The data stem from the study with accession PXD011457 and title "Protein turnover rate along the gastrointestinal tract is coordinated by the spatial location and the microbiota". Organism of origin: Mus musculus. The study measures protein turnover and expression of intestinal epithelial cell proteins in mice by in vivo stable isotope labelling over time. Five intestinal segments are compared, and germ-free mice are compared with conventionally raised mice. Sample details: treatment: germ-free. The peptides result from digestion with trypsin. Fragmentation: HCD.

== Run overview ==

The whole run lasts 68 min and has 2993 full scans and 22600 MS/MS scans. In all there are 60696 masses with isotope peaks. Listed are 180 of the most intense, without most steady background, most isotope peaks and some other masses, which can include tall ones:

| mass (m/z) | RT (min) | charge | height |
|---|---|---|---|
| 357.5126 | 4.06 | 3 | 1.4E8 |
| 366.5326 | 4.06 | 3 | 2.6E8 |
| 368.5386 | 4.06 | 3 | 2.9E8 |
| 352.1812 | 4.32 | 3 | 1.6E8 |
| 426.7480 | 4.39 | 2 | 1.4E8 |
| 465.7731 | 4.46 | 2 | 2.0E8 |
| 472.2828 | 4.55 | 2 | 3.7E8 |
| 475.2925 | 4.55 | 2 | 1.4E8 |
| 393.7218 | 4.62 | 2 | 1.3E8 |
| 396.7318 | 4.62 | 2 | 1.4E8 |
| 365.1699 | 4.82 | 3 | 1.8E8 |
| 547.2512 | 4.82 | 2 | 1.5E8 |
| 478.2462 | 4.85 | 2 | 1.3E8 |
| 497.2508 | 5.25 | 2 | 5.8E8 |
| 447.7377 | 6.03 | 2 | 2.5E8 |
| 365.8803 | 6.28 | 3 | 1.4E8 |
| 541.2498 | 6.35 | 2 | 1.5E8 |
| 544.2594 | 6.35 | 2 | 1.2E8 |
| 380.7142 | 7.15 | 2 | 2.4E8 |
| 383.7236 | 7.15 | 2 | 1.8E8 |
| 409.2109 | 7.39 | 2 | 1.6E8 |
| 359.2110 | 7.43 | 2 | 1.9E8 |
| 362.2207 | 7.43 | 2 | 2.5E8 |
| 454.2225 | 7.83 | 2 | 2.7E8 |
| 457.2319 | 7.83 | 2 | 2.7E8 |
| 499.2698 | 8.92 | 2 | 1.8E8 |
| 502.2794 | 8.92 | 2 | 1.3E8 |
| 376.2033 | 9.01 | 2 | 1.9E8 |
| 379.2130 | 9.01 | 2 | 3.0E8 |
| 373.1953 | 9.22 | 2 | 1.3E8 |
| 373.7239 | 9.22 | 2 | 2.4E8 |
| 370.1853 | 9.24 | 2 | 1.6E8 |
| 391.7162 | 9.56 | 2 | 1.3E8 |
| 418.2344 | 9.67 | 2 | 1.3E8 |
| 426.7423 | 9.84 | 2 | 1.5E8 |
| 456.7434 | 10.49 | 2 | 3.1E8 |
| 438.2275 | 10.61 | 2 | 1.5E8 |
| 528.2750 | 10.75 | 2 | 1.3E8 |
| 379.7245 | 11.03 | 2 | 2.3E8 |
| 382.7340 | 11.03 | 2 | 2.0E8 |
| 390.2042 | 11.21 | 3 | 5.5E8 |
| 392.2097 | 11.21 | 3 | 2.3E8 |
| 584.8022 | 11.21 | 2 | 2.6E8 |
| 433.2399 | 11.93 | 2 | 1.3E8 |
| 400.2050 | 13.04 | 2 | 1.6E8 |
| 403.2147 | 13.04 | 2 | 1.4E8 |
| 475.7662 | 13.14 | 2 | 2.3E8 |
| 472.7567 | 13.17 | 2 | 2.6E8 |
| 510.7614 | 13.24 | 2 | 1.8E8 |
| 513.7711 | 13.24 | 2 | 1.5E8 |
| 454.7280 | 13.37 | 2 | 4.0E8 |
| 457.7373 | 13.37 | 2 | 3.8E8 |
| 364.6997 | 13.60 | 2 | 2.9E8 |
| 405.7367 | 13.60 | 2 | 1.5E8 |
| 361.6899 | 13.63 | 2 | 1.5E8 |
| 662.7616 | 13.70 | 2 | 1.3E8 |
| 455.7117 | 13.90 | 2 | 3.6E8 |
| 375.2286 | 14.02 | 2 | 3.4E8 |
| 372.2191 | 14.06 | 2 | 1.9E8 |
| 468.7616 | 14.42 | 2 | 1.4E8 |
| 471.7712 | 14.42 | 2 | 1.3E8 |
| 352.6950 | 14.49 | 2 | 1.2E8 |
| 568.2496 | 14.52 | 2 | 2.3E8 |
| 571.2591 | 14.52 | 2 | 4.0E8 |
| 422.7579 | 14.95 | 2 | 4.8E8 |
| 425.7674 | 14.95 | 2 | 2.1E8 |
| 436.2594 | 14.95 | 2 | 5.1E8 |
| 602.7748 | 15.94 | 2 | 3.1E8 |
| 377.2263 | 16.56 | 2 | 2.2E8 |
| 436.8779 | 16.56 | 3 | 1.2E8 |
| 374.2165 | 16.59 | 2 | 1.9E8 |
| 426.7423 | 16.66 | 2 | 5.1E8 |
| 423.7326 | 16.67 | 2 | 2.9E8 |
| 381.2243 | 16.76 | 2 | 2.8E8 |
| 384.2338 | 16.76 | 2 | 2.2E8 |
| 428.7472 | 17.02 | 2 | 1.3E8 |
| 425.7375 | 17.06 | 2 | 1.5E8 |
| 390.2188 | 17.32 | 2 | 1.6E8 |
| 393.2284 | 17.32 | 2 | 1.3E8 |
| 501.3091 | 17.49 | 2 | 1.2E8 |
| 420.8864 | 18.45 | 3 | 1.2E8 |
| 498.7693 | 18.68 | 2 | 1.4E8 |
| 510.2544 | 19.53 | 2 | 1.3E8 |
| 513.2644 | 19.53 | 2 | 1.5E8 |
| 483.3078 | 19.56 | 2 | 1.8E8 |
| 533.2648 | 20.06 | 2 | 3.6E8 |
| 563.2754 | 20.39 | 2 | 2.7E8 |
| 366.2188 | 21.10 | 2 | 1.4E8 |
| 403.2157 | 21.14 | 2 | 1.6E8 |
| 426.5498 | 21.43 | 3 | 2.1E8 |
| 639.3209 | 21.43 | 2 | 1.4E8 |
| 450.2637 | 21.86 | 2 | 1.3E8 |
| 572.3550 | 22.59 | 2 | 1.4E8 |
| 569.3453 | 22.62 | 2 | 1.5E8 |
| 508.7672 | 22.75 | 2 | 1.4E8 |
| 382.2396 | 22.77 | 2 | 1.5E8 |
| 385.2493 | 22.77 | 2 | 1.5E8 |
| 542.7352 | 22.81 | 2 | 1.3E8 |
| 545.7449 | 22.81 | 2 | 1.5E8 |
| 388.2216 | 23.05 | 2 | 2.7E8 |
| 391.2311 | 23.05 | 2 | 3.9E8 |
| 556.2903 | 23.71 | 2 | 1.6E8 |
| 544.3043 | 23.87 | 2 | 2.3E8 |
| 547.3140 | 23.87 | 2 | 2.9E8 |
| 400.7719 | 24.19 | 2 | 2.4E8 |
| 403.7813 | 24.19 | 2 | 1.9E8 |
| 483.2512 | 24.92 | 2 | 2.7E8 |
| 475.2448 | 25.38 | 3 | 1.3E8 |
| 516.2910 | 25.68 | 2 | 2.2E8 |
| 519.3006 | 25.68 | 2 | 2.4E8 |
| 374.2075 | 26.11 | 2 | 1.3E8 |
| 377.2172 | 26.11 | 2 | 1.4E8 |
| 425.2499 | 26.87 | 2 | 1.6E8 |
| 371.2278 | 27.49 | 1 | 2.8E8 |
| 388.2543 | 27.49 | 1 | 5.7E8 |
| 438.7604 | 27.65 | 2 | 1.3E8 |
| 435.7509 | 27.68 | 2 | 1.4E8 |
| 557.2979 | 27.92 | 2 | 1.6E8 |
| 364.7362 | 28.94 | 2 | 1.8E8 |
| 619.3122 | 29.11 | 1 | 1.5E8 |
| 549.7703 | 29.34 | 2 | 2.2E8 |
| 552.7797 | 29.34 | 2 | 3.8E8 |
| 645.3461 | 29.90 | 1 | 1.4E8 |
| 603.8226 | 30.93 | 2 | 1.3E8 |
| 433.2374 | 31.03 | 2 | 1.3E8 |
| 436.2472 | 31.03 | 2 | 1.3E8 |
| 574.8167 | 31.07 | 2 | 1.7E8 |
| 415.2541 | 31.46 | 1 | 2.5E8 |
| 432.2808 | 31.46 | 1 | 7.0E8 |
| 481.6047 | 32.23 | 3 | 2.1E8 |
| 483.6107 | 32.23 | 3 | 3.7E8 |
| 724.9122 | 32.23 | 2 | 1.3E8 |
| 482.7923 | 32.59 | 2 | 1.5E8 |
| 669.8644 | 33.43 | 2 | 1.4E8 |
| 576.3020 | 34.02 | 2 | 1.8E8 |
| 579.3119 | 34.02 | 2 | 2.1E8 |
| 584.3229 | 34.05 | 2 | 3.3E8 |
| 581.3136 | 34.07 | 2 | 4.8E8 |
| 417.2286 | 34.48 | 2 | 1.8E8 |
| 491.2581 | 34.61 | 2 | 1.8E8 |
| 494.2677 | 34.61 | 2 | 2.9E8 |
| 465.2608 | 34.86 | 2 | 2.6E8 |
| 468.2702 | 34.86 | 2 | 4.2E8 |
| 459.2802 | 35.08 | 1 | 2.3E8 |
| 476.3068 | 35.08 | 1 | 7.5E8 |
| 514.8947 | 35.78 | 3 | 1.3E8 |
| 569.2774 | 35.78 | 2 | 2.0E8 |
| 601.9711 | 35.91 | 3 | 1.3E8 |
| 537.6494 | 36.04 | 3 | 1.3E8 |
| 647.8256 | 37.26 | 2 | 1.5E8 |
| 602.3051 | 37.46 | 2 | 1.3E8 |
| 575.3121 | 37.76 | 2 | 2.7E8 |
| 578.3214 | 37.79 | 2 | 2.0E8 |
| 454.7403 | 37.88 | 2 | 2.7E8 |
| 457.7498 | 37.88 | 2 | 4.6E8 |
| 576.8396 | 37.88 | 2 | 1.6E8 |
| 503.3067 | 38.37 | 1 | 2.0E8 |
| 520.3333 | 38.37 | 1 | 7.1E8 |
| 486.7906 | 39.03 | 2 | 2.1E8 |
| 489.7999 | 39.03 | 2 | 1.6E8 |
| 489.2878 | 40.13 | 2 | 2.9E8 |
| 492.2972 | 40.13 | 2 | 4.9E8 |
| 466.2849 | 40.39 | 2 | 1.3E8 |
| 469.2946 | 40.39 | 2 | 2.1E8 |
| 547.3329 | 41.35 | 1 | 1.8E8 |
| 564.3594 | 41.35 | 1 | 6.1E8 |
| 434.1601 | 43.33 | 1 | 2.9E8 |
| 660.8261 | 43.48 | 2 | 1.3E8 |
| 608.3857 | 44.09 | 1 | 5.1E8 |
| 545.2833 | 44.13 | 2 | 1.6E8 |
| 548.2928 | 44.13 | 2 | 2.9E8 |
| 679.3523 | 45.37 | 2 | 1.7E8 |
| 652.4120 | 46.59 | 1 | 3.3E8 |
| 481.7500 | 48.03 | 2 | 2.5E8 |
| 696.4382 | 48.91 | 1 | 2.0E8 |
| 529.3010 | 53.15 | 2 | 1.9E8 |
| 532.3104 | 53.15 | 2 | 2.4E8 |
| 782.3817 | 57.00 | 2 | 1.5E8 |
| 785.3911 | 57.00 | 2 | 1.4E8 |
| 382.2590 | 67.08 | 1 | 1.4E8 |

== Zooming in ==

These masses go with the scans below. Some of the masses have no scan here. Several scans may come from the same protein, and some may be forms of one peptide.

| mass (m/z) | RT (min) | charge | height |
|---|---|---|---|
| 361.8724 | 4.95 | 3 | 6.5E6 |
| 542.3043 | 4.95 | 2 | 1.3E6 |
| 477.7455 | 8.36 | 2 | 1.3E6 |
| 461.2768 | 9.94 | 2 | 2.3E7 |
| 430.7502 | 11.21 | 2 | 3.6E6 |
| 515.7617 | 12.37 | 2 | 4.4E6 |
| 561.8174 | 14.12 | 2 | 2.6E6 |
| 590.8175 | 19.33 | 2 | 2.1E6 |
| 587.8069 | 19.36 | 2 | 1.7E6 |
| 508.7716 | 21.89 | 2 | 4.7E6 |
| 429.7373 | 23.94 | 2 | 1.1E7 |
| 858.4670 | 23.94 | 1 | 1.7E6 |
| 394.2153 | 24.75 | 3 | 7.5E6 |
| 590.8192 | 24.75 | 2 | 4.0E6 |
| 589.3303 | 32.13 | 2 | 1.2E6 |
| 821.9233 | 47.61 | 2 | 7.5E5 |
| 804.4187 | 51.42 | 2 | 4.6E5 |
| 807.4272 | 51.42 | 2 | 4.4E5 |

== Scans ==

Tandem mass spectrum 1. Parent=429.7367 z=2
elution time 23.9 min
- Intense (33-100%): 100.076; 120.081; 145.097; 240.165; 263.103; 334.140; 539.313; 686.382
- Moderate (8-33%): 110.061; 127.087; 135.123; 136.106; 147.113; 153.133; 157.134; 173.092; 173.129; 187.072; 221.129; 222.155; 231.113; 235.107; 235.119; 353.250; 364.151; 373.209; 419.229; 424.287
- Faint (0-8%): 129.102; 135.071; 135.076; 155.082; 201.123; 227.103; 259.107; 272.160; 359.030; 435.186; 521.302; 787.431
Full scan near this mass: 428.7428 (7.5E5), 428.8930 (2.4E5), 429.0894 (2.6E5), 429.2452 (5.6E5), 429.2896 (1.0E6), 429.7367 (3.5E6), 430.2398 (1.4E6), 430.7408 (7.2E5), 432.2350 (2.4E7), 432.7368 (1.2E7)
Possible sequences:
1) ATFDAISK(+6) | very high, 99%
Protein: Small ribosomal subunit protein uS5 (Rps2, P25444)
Peak annotations: 120.081 -> immonium F, 135.123 -> y1-H2O, 136.106 -> y1-NH3, 145.097 -> a2, 153.133 -> y1, 155.082 -> b2-H2O, 173.092 -> b2, 173.129 -> internal IS-CO, 187.072 -> internal DA, 201.123 -> internal IS, 222.155 -> y2-H2O, 235.107 -> internal FD-CO, 240.165 -> y2, 263.103 -> internal FD, 272.160 -> internal AIS, 334.140 -> internal FDA, 353.250 -> y3, 364.151 -> internal TFD, 424.287 -> y4, 435.186 -> b4, 521.302 -> y5-H2O, 539.313 -> y5, 686.382 -> y6, 787.431 -> y7

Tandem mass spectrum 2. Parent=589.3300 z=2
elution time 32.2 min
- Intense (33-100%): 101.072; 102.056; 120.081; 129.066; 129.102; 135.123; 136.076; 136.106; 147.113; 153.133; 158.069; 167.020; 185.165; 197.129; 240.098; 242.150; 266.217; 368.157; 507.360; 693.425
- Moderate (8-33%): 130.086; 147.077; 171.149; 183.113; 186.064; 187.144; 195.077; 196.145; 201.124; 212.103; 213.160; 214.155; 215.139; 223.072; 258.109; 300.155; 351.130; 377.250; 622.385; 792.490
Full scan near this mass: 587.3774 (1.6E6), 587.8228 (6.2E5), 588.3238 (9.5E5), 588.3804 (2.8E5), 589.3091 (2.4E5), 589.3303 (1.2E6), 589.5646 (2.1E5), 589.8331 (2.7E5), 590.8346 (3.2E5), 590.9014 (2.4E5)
Possible sequences:
1) EQQVADLQLK(+6) | very high, 99%
Protein: Early endosome antigen 1 (Eea1, Q8BL66)
Peak annotations: 101.072 -> immonium Q, 102.056 -> a1, 135.123 -> y1-H2O, 136.106 -> y1-NH3, 153.133 -> y1, 240.098 -> b2-H2O, 258.109 -> b2, 266.217 -> y2, 300.155 -> internal ADL, 368.157 -> b3-H2O, 377.250 -> y3-NH3, 507.360 -> y4, 622.385 -> y5, 693.425 -> y6, 792.490 -> y7

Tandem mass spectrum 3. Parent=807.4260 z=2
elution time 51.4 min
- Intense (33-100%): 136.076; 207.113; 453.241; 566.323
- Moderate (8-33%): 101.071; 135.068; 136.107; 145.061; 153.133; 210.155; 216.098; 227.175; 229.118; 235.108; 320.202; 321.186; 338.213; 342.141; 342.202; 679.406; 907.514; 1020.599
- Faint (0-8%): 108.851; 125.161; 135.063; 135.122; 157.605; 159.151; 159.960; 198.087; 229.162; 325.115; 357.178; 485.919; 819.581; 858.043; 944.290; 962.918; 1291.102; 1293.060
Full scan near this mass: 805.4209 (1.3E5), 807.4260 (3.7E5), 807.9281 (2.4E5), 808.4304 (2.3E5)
Possible sequences:
1) AYSGSQIDILIDQGK(+6) | very high, 99%
Protein: S-formylglutathione hydrolase (Esd, Q9R0P3)
Peak annotations: 101.071 -> immonium Q, 135.122 -> y1-H2O, 136.076 -> immonium Y, 136.107 -> y1-NH3, 145.061 -> internal SG, 153.133 -> y1, 198.087 -> internal SQ-H2O, 207.113 -> a2, 210.155 -> y2, 216.098 -> internal SQ, 227.175 -> internal IL, 229.118 -> internal ID, 235.108 -> b2, 320.202 -> y3-H2O, 321.186 -> y3-NH3, 338.213 -> y3, 342.202 -> internal IDI, 357.178 -> internal QID, 453.241 -> y4, 566.323 -> y5, 679.406 -> y6, 907.514 -> y8, 1020.599 -> y9

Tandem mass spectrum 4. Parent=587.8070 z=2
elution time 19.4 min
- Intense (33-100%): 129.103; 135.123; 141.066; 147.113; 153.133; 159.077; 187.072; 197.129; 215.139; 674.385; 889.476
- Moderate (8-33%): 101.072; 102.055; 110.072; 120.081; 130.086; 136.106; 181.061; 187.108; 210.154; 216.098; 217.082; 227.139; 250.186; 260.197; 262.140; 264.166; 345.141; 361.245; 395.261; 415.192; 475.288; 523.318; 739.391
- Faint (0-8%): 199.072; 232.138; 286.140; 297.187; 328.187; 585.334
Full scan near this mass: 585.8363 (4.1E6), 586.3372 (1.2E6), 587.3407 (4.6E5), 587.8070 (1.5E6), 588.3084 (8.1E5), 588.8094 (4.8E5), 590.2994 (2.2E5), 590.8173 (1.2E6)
Possible sequences:
1) GEVSQAQNTLK | very high, 99%
Protein: Early endosome antigen 1 (Eea1, Q8BL66)
Peak annotations: 101.072 -> immonium Q, 102.055 -> immonium E, 129.103 -> y1-H2O, 130.086 -> y1-NH3, 147.113 -> y1, 159.077 -> a2, 187.072 -> b2, 260.197 -> y2, 286.140 -> b3, 361.245 -> y3, 415.192 -> internal SQAQ, 475.288 -> y4, 585.334 -> y5-H2O, 674.385 -> y6, 889.476 -> y8

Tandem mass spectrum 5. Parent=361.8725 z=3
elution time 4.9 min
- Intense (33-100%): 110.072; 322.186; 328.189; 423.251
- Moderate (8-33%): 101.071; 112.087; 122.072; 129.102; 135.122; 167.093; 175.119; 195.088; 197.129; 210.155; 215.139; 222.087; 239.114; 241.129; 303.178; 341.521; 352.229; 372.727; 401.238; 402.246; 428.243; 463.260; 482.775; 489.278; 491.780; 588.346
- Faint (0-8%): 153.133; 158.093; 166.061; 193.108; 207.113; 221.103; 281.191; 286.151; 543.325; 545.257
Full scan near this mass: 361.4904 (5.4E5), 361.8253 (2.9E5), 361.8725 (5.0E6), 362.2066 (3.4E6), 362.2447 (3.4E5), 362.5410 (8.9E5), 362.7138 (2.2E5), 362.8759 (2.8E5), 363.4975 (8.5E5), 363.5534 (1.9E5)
Possible sequences:
1) THTRVSVQR | very high, 99%
Protein: Small ribosomal subunit protein uS5 (Rps2, P25444)
Peak annotations: 101.071 -> immonium Q, 110.072 -> immonium H, 112.087 -> immonium R-NH3, 158.093 -> y1-NH3, 175.119 -> y1, 221.103 -> b2-H2O, 239.114 -> b2, 286.151 -> y2-NH3, 303.178 -> y2, 328.189 -> y8+++, 372.727 -> y6++, 402.246 -> y3, 423.251 -> y7++, 482.775 -> y8-H2O++, 489.278 -> y4, 491.780 -> y8++, 588.346 -> y5

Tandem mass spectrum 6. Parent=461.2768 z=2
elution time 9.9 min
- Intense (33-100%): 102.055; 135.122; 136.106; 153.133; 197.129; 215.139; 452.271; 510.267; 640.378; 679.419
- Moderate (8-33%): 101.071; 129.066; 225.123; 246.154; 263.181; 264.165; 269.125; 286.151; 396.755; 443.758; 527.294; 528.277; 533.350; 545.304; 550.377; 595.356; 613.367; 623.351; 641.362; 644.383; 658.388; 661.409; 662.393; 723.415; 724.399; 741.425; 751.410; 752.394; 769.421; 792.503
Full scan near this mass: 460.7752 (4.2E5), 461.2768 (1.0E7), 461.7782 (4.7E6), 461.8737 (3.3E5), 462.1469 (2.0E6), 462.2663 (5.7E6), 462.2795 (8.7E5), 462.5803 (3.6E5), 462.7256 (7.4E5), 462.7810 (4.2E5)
Possible sequences:
1) K(+6)YTELQK(+6) | high, 95%
Protein: Outer kinetochore KNL1 complex subunit ZWINT (Zwint, Q9CQU5)
Peak annotations: 101.071 -> immonium Q, 102.055 -> immonium E, 135.122 -> y1-H2O, 136.106 -> y1-NH3, 153.133 -> y1, 263.181 -> y2-H2O, 264.165 -> y2-NH3, 452.271 -> p-H2O++, 510.267 -> b4-H2O, 528.277 -> b4, 613.367 -> a5, 623.351 -> b5-H2O, 641.362 -> b5, 741.425 -> a6, 751.410 -> b6-H2O, 752.394 -> b6-NH3, 769.421 -> b6

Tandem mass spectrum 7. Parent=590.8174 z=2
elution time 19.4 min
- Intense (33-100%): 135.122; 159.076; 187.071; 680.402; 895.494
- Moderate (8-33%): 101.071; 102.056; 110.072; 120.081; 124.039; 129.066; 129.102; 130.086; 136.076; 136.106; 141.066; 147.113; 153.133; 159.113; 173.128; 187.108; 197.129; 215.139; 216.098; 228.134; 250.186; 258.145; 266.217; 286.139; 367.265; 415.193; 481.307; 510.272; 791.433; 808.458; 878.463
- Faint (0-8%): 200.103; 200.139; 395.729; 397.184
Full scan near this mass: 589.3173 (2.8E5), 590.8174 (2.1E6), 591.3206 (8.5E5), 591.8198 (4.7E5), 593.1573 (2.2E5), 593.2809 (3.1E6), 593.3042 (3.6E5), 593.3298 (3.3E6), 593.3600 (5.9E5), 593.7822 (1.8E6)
Against scan 4, the neutral mass is about 6.02 Da heavier. The peaks in common include that scan's b2 and b3. Shifted by that mass: that scan's y1 to 153.133, y2 to 266.217, y3 to 367.265, y4 to 481.307, y6 to 680.402.
Possible sequences:
1) GEVSQAQNTLK(+6) | very high, 99%
Protein: Early endosome antigen 1 (Eea1, Q8BL66)
Peak annotations: 101.071 -> immonium Q, 102.056 -> immonium E, 135.122 -> y1-H2O, 136.106 -> y1-NH3, 153.133 -> y1, 159.076 -> a2, 159.113 -> internal VS-CO, 187.071 -> b2, 187.108 -> internal VS, 197.129 -> internal TL-H2O, 200.103 -> internal QA, 215.139 -> internal TL, 216.098 -> internal SQ, 258.145 -> a3, 266.217 -> y2, 286.139 -> b3, 367.265 -> y3, 395.729 -> y7-H2O++, 415.193 -> internal SQAQ, 481.307 -> y4, 680.402 -> y6, 791.433 -> y7-NH3, 808.458 -> y7, 878.463 -> y8-NH3, 895.494 -> y8

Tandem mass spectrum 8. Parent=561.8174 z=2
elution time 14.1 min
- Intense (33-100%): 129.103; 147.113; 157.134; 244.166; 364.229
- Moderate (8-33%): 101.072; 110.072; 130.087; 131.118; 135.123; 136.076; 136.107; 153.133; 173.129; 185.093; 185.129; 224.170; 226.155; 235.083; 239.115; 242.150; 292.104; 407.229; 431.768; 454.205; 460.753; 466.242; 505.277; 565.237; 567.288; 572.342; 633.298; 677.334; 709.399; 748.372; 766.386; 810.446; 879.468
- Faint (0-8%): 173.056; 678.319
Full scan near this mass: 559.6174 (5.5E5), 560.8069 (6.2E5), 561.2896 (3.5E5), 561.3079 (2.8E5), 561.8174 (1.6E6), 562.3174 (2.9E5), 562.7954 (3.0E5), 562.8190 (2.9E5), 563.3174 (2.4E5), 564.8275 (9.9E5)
Possible sequences:
1) LAQTHTNIPK | very high, 99%
Protein: Dipeptidase 1 (Dpep1, P31428)
Peak annotations: 101.072 -> immonium Q, 110.072 -> immonium H, 129.103 -> y1-H2O, 130.087 -> y1-NH3, 147.113 -> y1, 157.134 -> a2, 185.129 -> b2, 226.155 -> y2-H2O, 239.115 -> internal TH, 244.166 -> y2, 454.205 -> internal THTN, 460.753 -> y8-H2O++, 466.242 -> internal HTNI, 505.277 -> y9++, 572.342 -> y5, 709.399 -> y6, 748.372 -> b7-H2O, 766.386 -> b7, 810.446 -> y7, 879.468 -> b8

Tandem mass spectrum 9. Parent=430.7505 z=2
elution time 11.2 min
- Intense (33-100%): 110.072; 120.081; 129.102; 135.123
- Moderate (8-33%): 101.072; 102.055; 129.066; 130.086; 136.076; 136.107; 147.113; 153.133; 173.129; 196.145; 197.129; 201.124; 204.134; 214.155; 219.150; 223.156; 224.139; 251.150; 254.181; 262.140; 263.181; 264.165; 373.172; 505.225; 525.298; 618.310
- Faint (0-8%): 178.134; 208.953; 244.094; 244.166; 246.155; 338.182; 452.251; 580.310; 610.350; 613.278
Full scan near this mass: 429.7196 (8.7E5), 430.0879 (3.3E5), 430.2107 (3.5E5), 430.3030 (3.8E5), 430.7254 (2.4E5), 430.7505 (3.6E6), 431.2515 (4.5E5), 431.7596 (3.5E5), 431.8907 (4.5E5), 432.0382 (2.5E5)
Possible sequences:
1) HLSLEQK(+6) | high, 95%
Protein: Early endosome antigen 1 (Eea1, Q8BL66)
Peak annotations: 101.072 -> immonium Q, 102.055 -> immonium E, 110.072 -> immonium H, 135.123 -> y1-H2O, 136.107 -> y1-NH3, 153.133 -> y1, 223.156 -> a2, 251.150 -> b2, 263.181 -> y2-H2O, 264.165 -> y2-NH3, 338.182 -> b3, 580.310 -> b5, 610.350 -> y5

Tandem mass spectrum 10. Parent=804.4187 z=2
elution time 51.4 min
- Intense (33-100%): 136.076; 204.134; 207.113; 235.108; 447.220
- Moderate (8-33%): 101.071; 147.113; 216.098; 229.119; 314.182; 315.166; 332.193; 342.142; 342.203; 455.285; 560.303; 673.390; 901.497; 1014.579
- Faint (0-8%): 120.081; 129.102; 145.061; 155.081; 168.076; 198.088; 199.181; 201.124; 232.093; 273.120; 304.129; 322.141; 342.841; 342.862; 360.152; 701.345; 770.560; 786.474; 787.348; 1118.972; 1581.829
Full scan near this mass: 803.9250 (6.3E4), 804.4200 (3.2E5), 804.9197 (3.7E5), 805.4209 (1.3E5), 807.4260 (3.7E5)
Against scan 3, this peptide measures about 6.01 Da lighter. Recurring here: that scan's b2. Shifted by that mass: scan 3's y1 to 147.113, y2 to 204.134, y3 to 332.193, y4 to 447.220, y5 to 560.303.
Possible sequences:
1) AYSGSQIDILIDQGK | very high, 99%
Protein: S-formylglutathione hydrolase (Esd, Q9R0P3)
Peak annotations: 101.071 -> immonium Q, 129.102 -> y1-H2O, 136.076 -> immonium Y, 145.061 -> internal SG, 147.113 -> y1, 198.088 -> internal SQ-H2O, 201.124 -> internal ID-CO, 204.134 -> y2, 207.113 -> a2, 216.098 -> internal SQ, 229.119 -> internal ID, 232.093 -> internal SGS, 235.108 -> b2, 273.120 -> internal GSQ, 304.129 -> b3-H2O, 314.182 -> y3-H2O, 315.166 -> y3-NH3, 322.141 -> b3, 332.193 -> y3, 342.203 -> internal IDI, 360.152 -> internal SGSQ, 447.220 -> y4, 455.285 -> internal IDIL, 560.303 -> y5, 673.390 -> y6, 786.474 -> y7, 901.497 -> y8, 1014.579 -> y9

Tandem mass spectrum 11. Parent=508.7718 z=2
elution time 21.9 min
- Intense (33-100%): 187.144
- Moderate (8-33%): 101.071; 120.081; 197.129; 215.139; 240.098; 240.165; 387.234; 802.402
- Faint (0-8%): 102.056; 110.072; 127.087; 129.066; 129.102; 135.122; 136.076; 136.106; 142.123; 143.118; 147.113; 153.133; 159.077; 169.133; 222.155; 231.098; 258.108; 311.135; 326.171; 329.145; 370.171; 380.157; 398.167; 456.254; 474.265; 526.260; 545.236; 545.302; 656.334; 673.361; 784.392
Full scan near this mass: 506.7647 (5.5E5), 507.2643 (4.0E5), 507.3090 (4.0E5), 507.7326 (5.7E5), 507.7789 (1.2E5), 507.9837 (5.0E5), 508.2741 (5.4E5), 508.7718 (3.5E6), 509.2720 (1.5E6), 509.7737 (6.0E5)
Possible sequences:
1) TIEQASFSK(+6) | very high, 99%
Protein: UbiE1 (Tmt1a, Q1XG79)
Peak annotations: 101.071 -> immonium Q, 102.056 -> immonium E, 120.081 -> immonium F, 135.122 -> y1-H2O, 136.106 -> y1-NH3, 153.133 -> y1, 159.077 -> internal AS, 187.144 -> a2, 197.129 -> b2-H2O, 215.139 -> b2, 222.155 -> y2-H2O, 240.098 -> internal EQ-H2O, 240.165 -> y2, 258.108 -> internal EQ, 311.135 -> internal EQA-H2O, 326.171 -> b3-H2O, 329.145 -> internal EQA, 387.234 -> y3, 456.254 -> y4-H2O, 474.265 -> y4, 545.302 -> y5, 656.334 -> y6-NH3, 673.361 -> y6, 784.392 -> y7-H2O, 802.402 -> y7

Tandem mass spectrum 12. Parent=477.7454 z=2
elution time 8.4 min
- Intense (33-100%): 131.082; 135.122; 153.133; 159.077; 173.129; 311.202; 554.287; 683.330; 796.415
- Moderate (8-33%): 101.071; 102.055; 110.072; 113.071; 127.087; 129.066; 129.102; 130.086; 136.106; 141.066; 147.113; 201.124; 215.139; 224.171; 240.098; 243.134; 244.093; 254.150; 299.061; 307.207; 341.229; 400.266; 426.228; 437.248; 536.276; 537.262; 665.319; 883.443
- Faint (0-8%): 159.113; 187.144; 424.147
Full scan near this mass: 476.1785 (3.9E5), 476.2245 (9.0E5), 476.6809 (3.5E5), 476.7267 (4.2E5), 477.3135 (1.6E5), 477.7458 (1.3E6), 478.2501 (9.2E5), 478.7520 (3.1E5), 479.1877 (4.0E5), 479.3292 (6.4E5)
Possible sequences:
1) ASLEQDSAK(+6) | very high, 99%
Protein: Early endosome antigen 1 (Eea1, Q8BL66)
Peak annotations: 101.071 -> immonium Q, 102.055 -> immonium E, 131.082 -> a2, 135.122 -> y1-H2O, 136.106 -> y1-NH3, 141.066 -> b2-H2O, 153.133 -> y1, 159.077 -> b2, 173.129 -> internal SL-CO, 201.124 -> internal SL, 215.139 -> internal LE-CO, 224.171 -> y2, 243.134 -> internal LE, 244.093 -> internal QD, 254.150 -> b3-H2O, 311.202 -> y3, 426.228 -> y4, 536.276 -> y5-H2O, 537.262 -> y5-NH3, 554.287 -> y5, 665.319 -> y6-H2O, 683.330 -> y6, 796.415 -> y7, 883.443 -> y8

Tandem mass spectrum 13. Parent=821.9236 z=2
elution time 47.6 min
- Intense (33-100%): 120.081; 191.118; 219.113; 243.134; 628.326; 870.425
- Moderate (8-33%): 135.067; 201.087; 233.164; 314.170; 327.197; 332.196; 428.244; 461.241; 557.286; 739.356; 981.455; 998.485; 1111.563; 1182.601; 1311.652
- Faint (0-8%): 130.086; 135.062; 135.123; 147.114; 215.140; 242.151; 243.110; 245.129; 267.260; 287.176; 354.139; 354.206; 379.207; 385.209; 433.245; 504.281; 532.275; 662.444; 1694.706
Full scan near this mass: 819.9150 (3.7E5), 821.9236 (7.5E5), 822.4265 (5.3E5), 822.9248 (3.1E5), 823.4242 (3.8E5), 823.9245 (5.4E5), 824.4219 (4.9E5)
Possible sequences:
1) AFLEALQNQAETSSK(+6) | very high, 99%
Protein: Heat shock protein 75 kDa, mitochondrial (Trap1, Q9CQN1)
Peak annotations: 120.081 -> immonium F, 135.123 -> y1-H2O, 191.118 -> a2, 201.087 -> internal EA, 215.140 -> internal LE-CO, 219.113 -> b2, 242.151 -> internal LQ, 243.110 -> internal QN, 243.134 -> internal LE, 314.170 -> internal LEA, 327.197 -> y3, 332.196 -> b3, 428.244 -> y4, 433.245 -> a4, 461.241 -> b4, 504.281 -> a5, 532.275 -> b5, 557.286 -> y5, 628.326 -> y6, 739.356 -> y7-NH3, 870.425 -> y8, 981.455 -> y9-NH3, 998.485 -> y9, 1111.563 -> y10, 1182.601 -> y11, 1311.652 -> y12

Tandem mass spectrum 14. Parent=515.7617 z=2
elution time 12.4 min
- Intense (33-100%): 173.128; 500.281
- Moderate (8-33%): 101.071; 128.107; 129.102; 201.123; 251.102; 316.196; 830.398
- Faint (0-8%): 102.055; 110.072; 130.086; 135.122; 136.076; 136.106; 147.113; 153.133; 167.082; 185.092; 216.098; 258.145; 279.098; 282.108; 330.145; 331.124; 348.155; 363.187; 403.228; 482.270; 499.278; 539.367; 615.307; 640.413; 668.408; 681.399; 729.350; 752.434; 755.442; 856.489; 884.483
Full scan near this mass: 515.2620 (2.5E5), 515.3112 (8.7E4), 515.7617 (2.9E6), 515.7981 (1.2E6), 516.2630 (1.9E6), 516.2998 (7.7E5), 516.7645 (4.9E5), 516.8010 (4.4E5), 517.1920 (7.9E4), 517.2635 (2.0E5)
Possible sequences:
1) TVTNDPSYK(+6) | very high, 99%
Protein: UDP-glucuronosyltransferase (Ugt2b34, Q8K154)
Peak annotations: 135.122 -> y1-H2O, 136.076 -> immonium Y, 136.106 -> y1-NH3, 153.133 -> y1, 167.082 -> internal PS-H2O, 173.128 -> a2, 185.092 -> internal PS, 201.123 -> b2, 216.098 -> internal TN, 251.102 -> internal SY, 316.196 -> y2, 330.145 -> internal PSY-H2O, 331.124 -> internal TND, 348.155 -> internal PSY, 403.228 -> y3, 482.270 -> y4-H2O, 500.281 -> y4, 615.307 -> y5, 729.350 -> y6, 830.398 -> y7

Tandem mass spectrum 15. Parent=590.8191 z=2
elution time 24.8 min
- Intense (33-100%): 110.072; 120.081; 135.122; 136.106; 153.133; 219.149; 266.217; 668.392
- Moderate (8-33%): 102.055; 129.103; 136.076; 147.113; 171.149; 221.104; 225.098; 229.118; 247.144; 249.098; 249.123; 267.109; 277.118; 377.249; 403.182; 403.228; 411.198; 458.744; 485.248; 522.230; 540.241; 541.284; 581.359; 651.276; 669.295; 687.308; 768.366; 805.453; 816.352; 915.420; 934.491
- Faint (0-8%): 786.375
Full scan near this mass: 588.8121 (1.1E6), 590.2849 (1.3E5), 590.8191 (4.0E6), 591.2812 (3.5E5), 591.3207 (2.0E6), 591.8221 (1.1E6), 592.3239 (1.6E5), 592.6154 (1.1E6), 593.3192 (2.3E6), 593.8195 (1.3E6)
Possible sequences:
1) VFEHSSVELK(+6) | very high, 99%
Protein: S-formylglutathione hydrolase (Esd, Q9R0P3)
Peak annotations: 102.055 -> immonium E, 110.072 -> immonium H, 120.081 -> immonium F, 135.122 -> y1-H2O, 136.106 -> y1-NH3, 153.133 -> y1, 219.149 -> a2, 225.098 -> internal HS, 229.118 -> internal VE, 247.144 -> b2, 249.098 -> internal EH-H2O, 249.123 -> internal FE-CO, 266.217 -> y2, 267.109 -> internal EH, 277.118 -> internal FE, 377.249 -> y3-H2O, 403.182 -> internal SSVE, 403.228 -> y7++, 411.198 -> internal HSSV, 458.744 -> y8-H2O++, 541.284 -> y9++, 581.359 -> y5, 668.392 -> y6, 669.295 -> b6-H2O, 687.308 -> b6, 768.366 -> b7-H2O, 786.375 -> b7, 805.453 -> y7, 915.420 -> b8, 934.491 -> y8

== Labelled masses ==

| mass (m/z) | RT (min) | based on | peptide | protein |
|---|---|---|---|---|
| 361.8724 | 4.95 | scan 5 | THTRVSVQR | Rps2 |
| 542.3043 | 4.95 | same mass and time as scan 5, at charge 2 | THTRVSVQR | Rps2 |
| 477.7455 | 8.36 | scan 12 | ASLEQDSAK(+6) | Eea1 |
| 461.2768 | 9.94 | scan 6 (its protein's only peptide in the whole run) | K(+6)YTELQK(+6) | Zwint (rests on one peptide) |
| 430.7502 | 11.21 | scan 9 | HLSLEQK(+6) | Eea1 |
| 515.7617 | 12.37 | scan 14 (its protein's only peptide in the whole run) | TVTNDPSYK(+6) | Ugt2b34 (rests on one peptide) |
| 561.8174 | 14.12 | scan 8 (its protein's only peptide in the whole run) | LAQTHTNIPK | Dpep1 (rests on one peptide) |
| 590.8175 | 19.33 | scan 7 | GEVSQAQNTLK(+6) | Eea1 |
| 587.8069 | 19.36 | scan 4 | GEVSQAQNTLK | Eea1 |
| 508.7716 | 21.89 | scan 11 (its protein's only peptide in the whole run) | TIEQASFSK(+6) | Tmt1a (rests on one peptide) |
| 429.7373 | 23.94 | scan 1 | ATFDAISK(+6) | Rps2 |
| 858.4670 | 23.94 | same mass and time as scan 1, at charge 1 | ATFDAISK(+6) | Rps2 |
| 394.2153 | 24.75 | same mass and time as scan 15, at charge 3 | VFEHSSVELK(+6) | Esd |
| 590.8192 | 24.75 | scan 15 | VFEHSSVELK(+6) | Esd |
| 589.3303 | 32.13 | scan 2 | EQQVADLQLK(+6) | Eea1 |
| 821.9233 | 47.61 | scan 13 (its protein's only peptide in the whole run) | AFLEALQNQAETSSK(+6) | Trap1 (rests on one peptide) |
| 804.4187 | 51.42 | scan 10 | AYSGSQIDILIDQGK | Esd |
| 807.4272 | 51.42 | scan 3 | AYSGSQIDILIDQGK(+6) | Esd |

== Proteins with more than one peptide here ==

- Scans 1 and 5: 2 peptides of Small ribosomal subunit protein uS5 (Rps2, P25444). These scans cover residues 239-246 and 276-284 of its 293 residues.
- Scans 2, 4, 7, 9 and 12: 4 peptides of Early endosome antigen 1 (Eea1, Q8BL66). These scans cover residues 452-461, 718-724, 938-948 and 1085-1093 of its 1411 residues.
- Scans 3, 10 and 15: 2 peptides of S-formylglutathione hydrolase (Esd, Q9R0P3). These scans cover residues 18-27 and 210-224 of its 282 residues.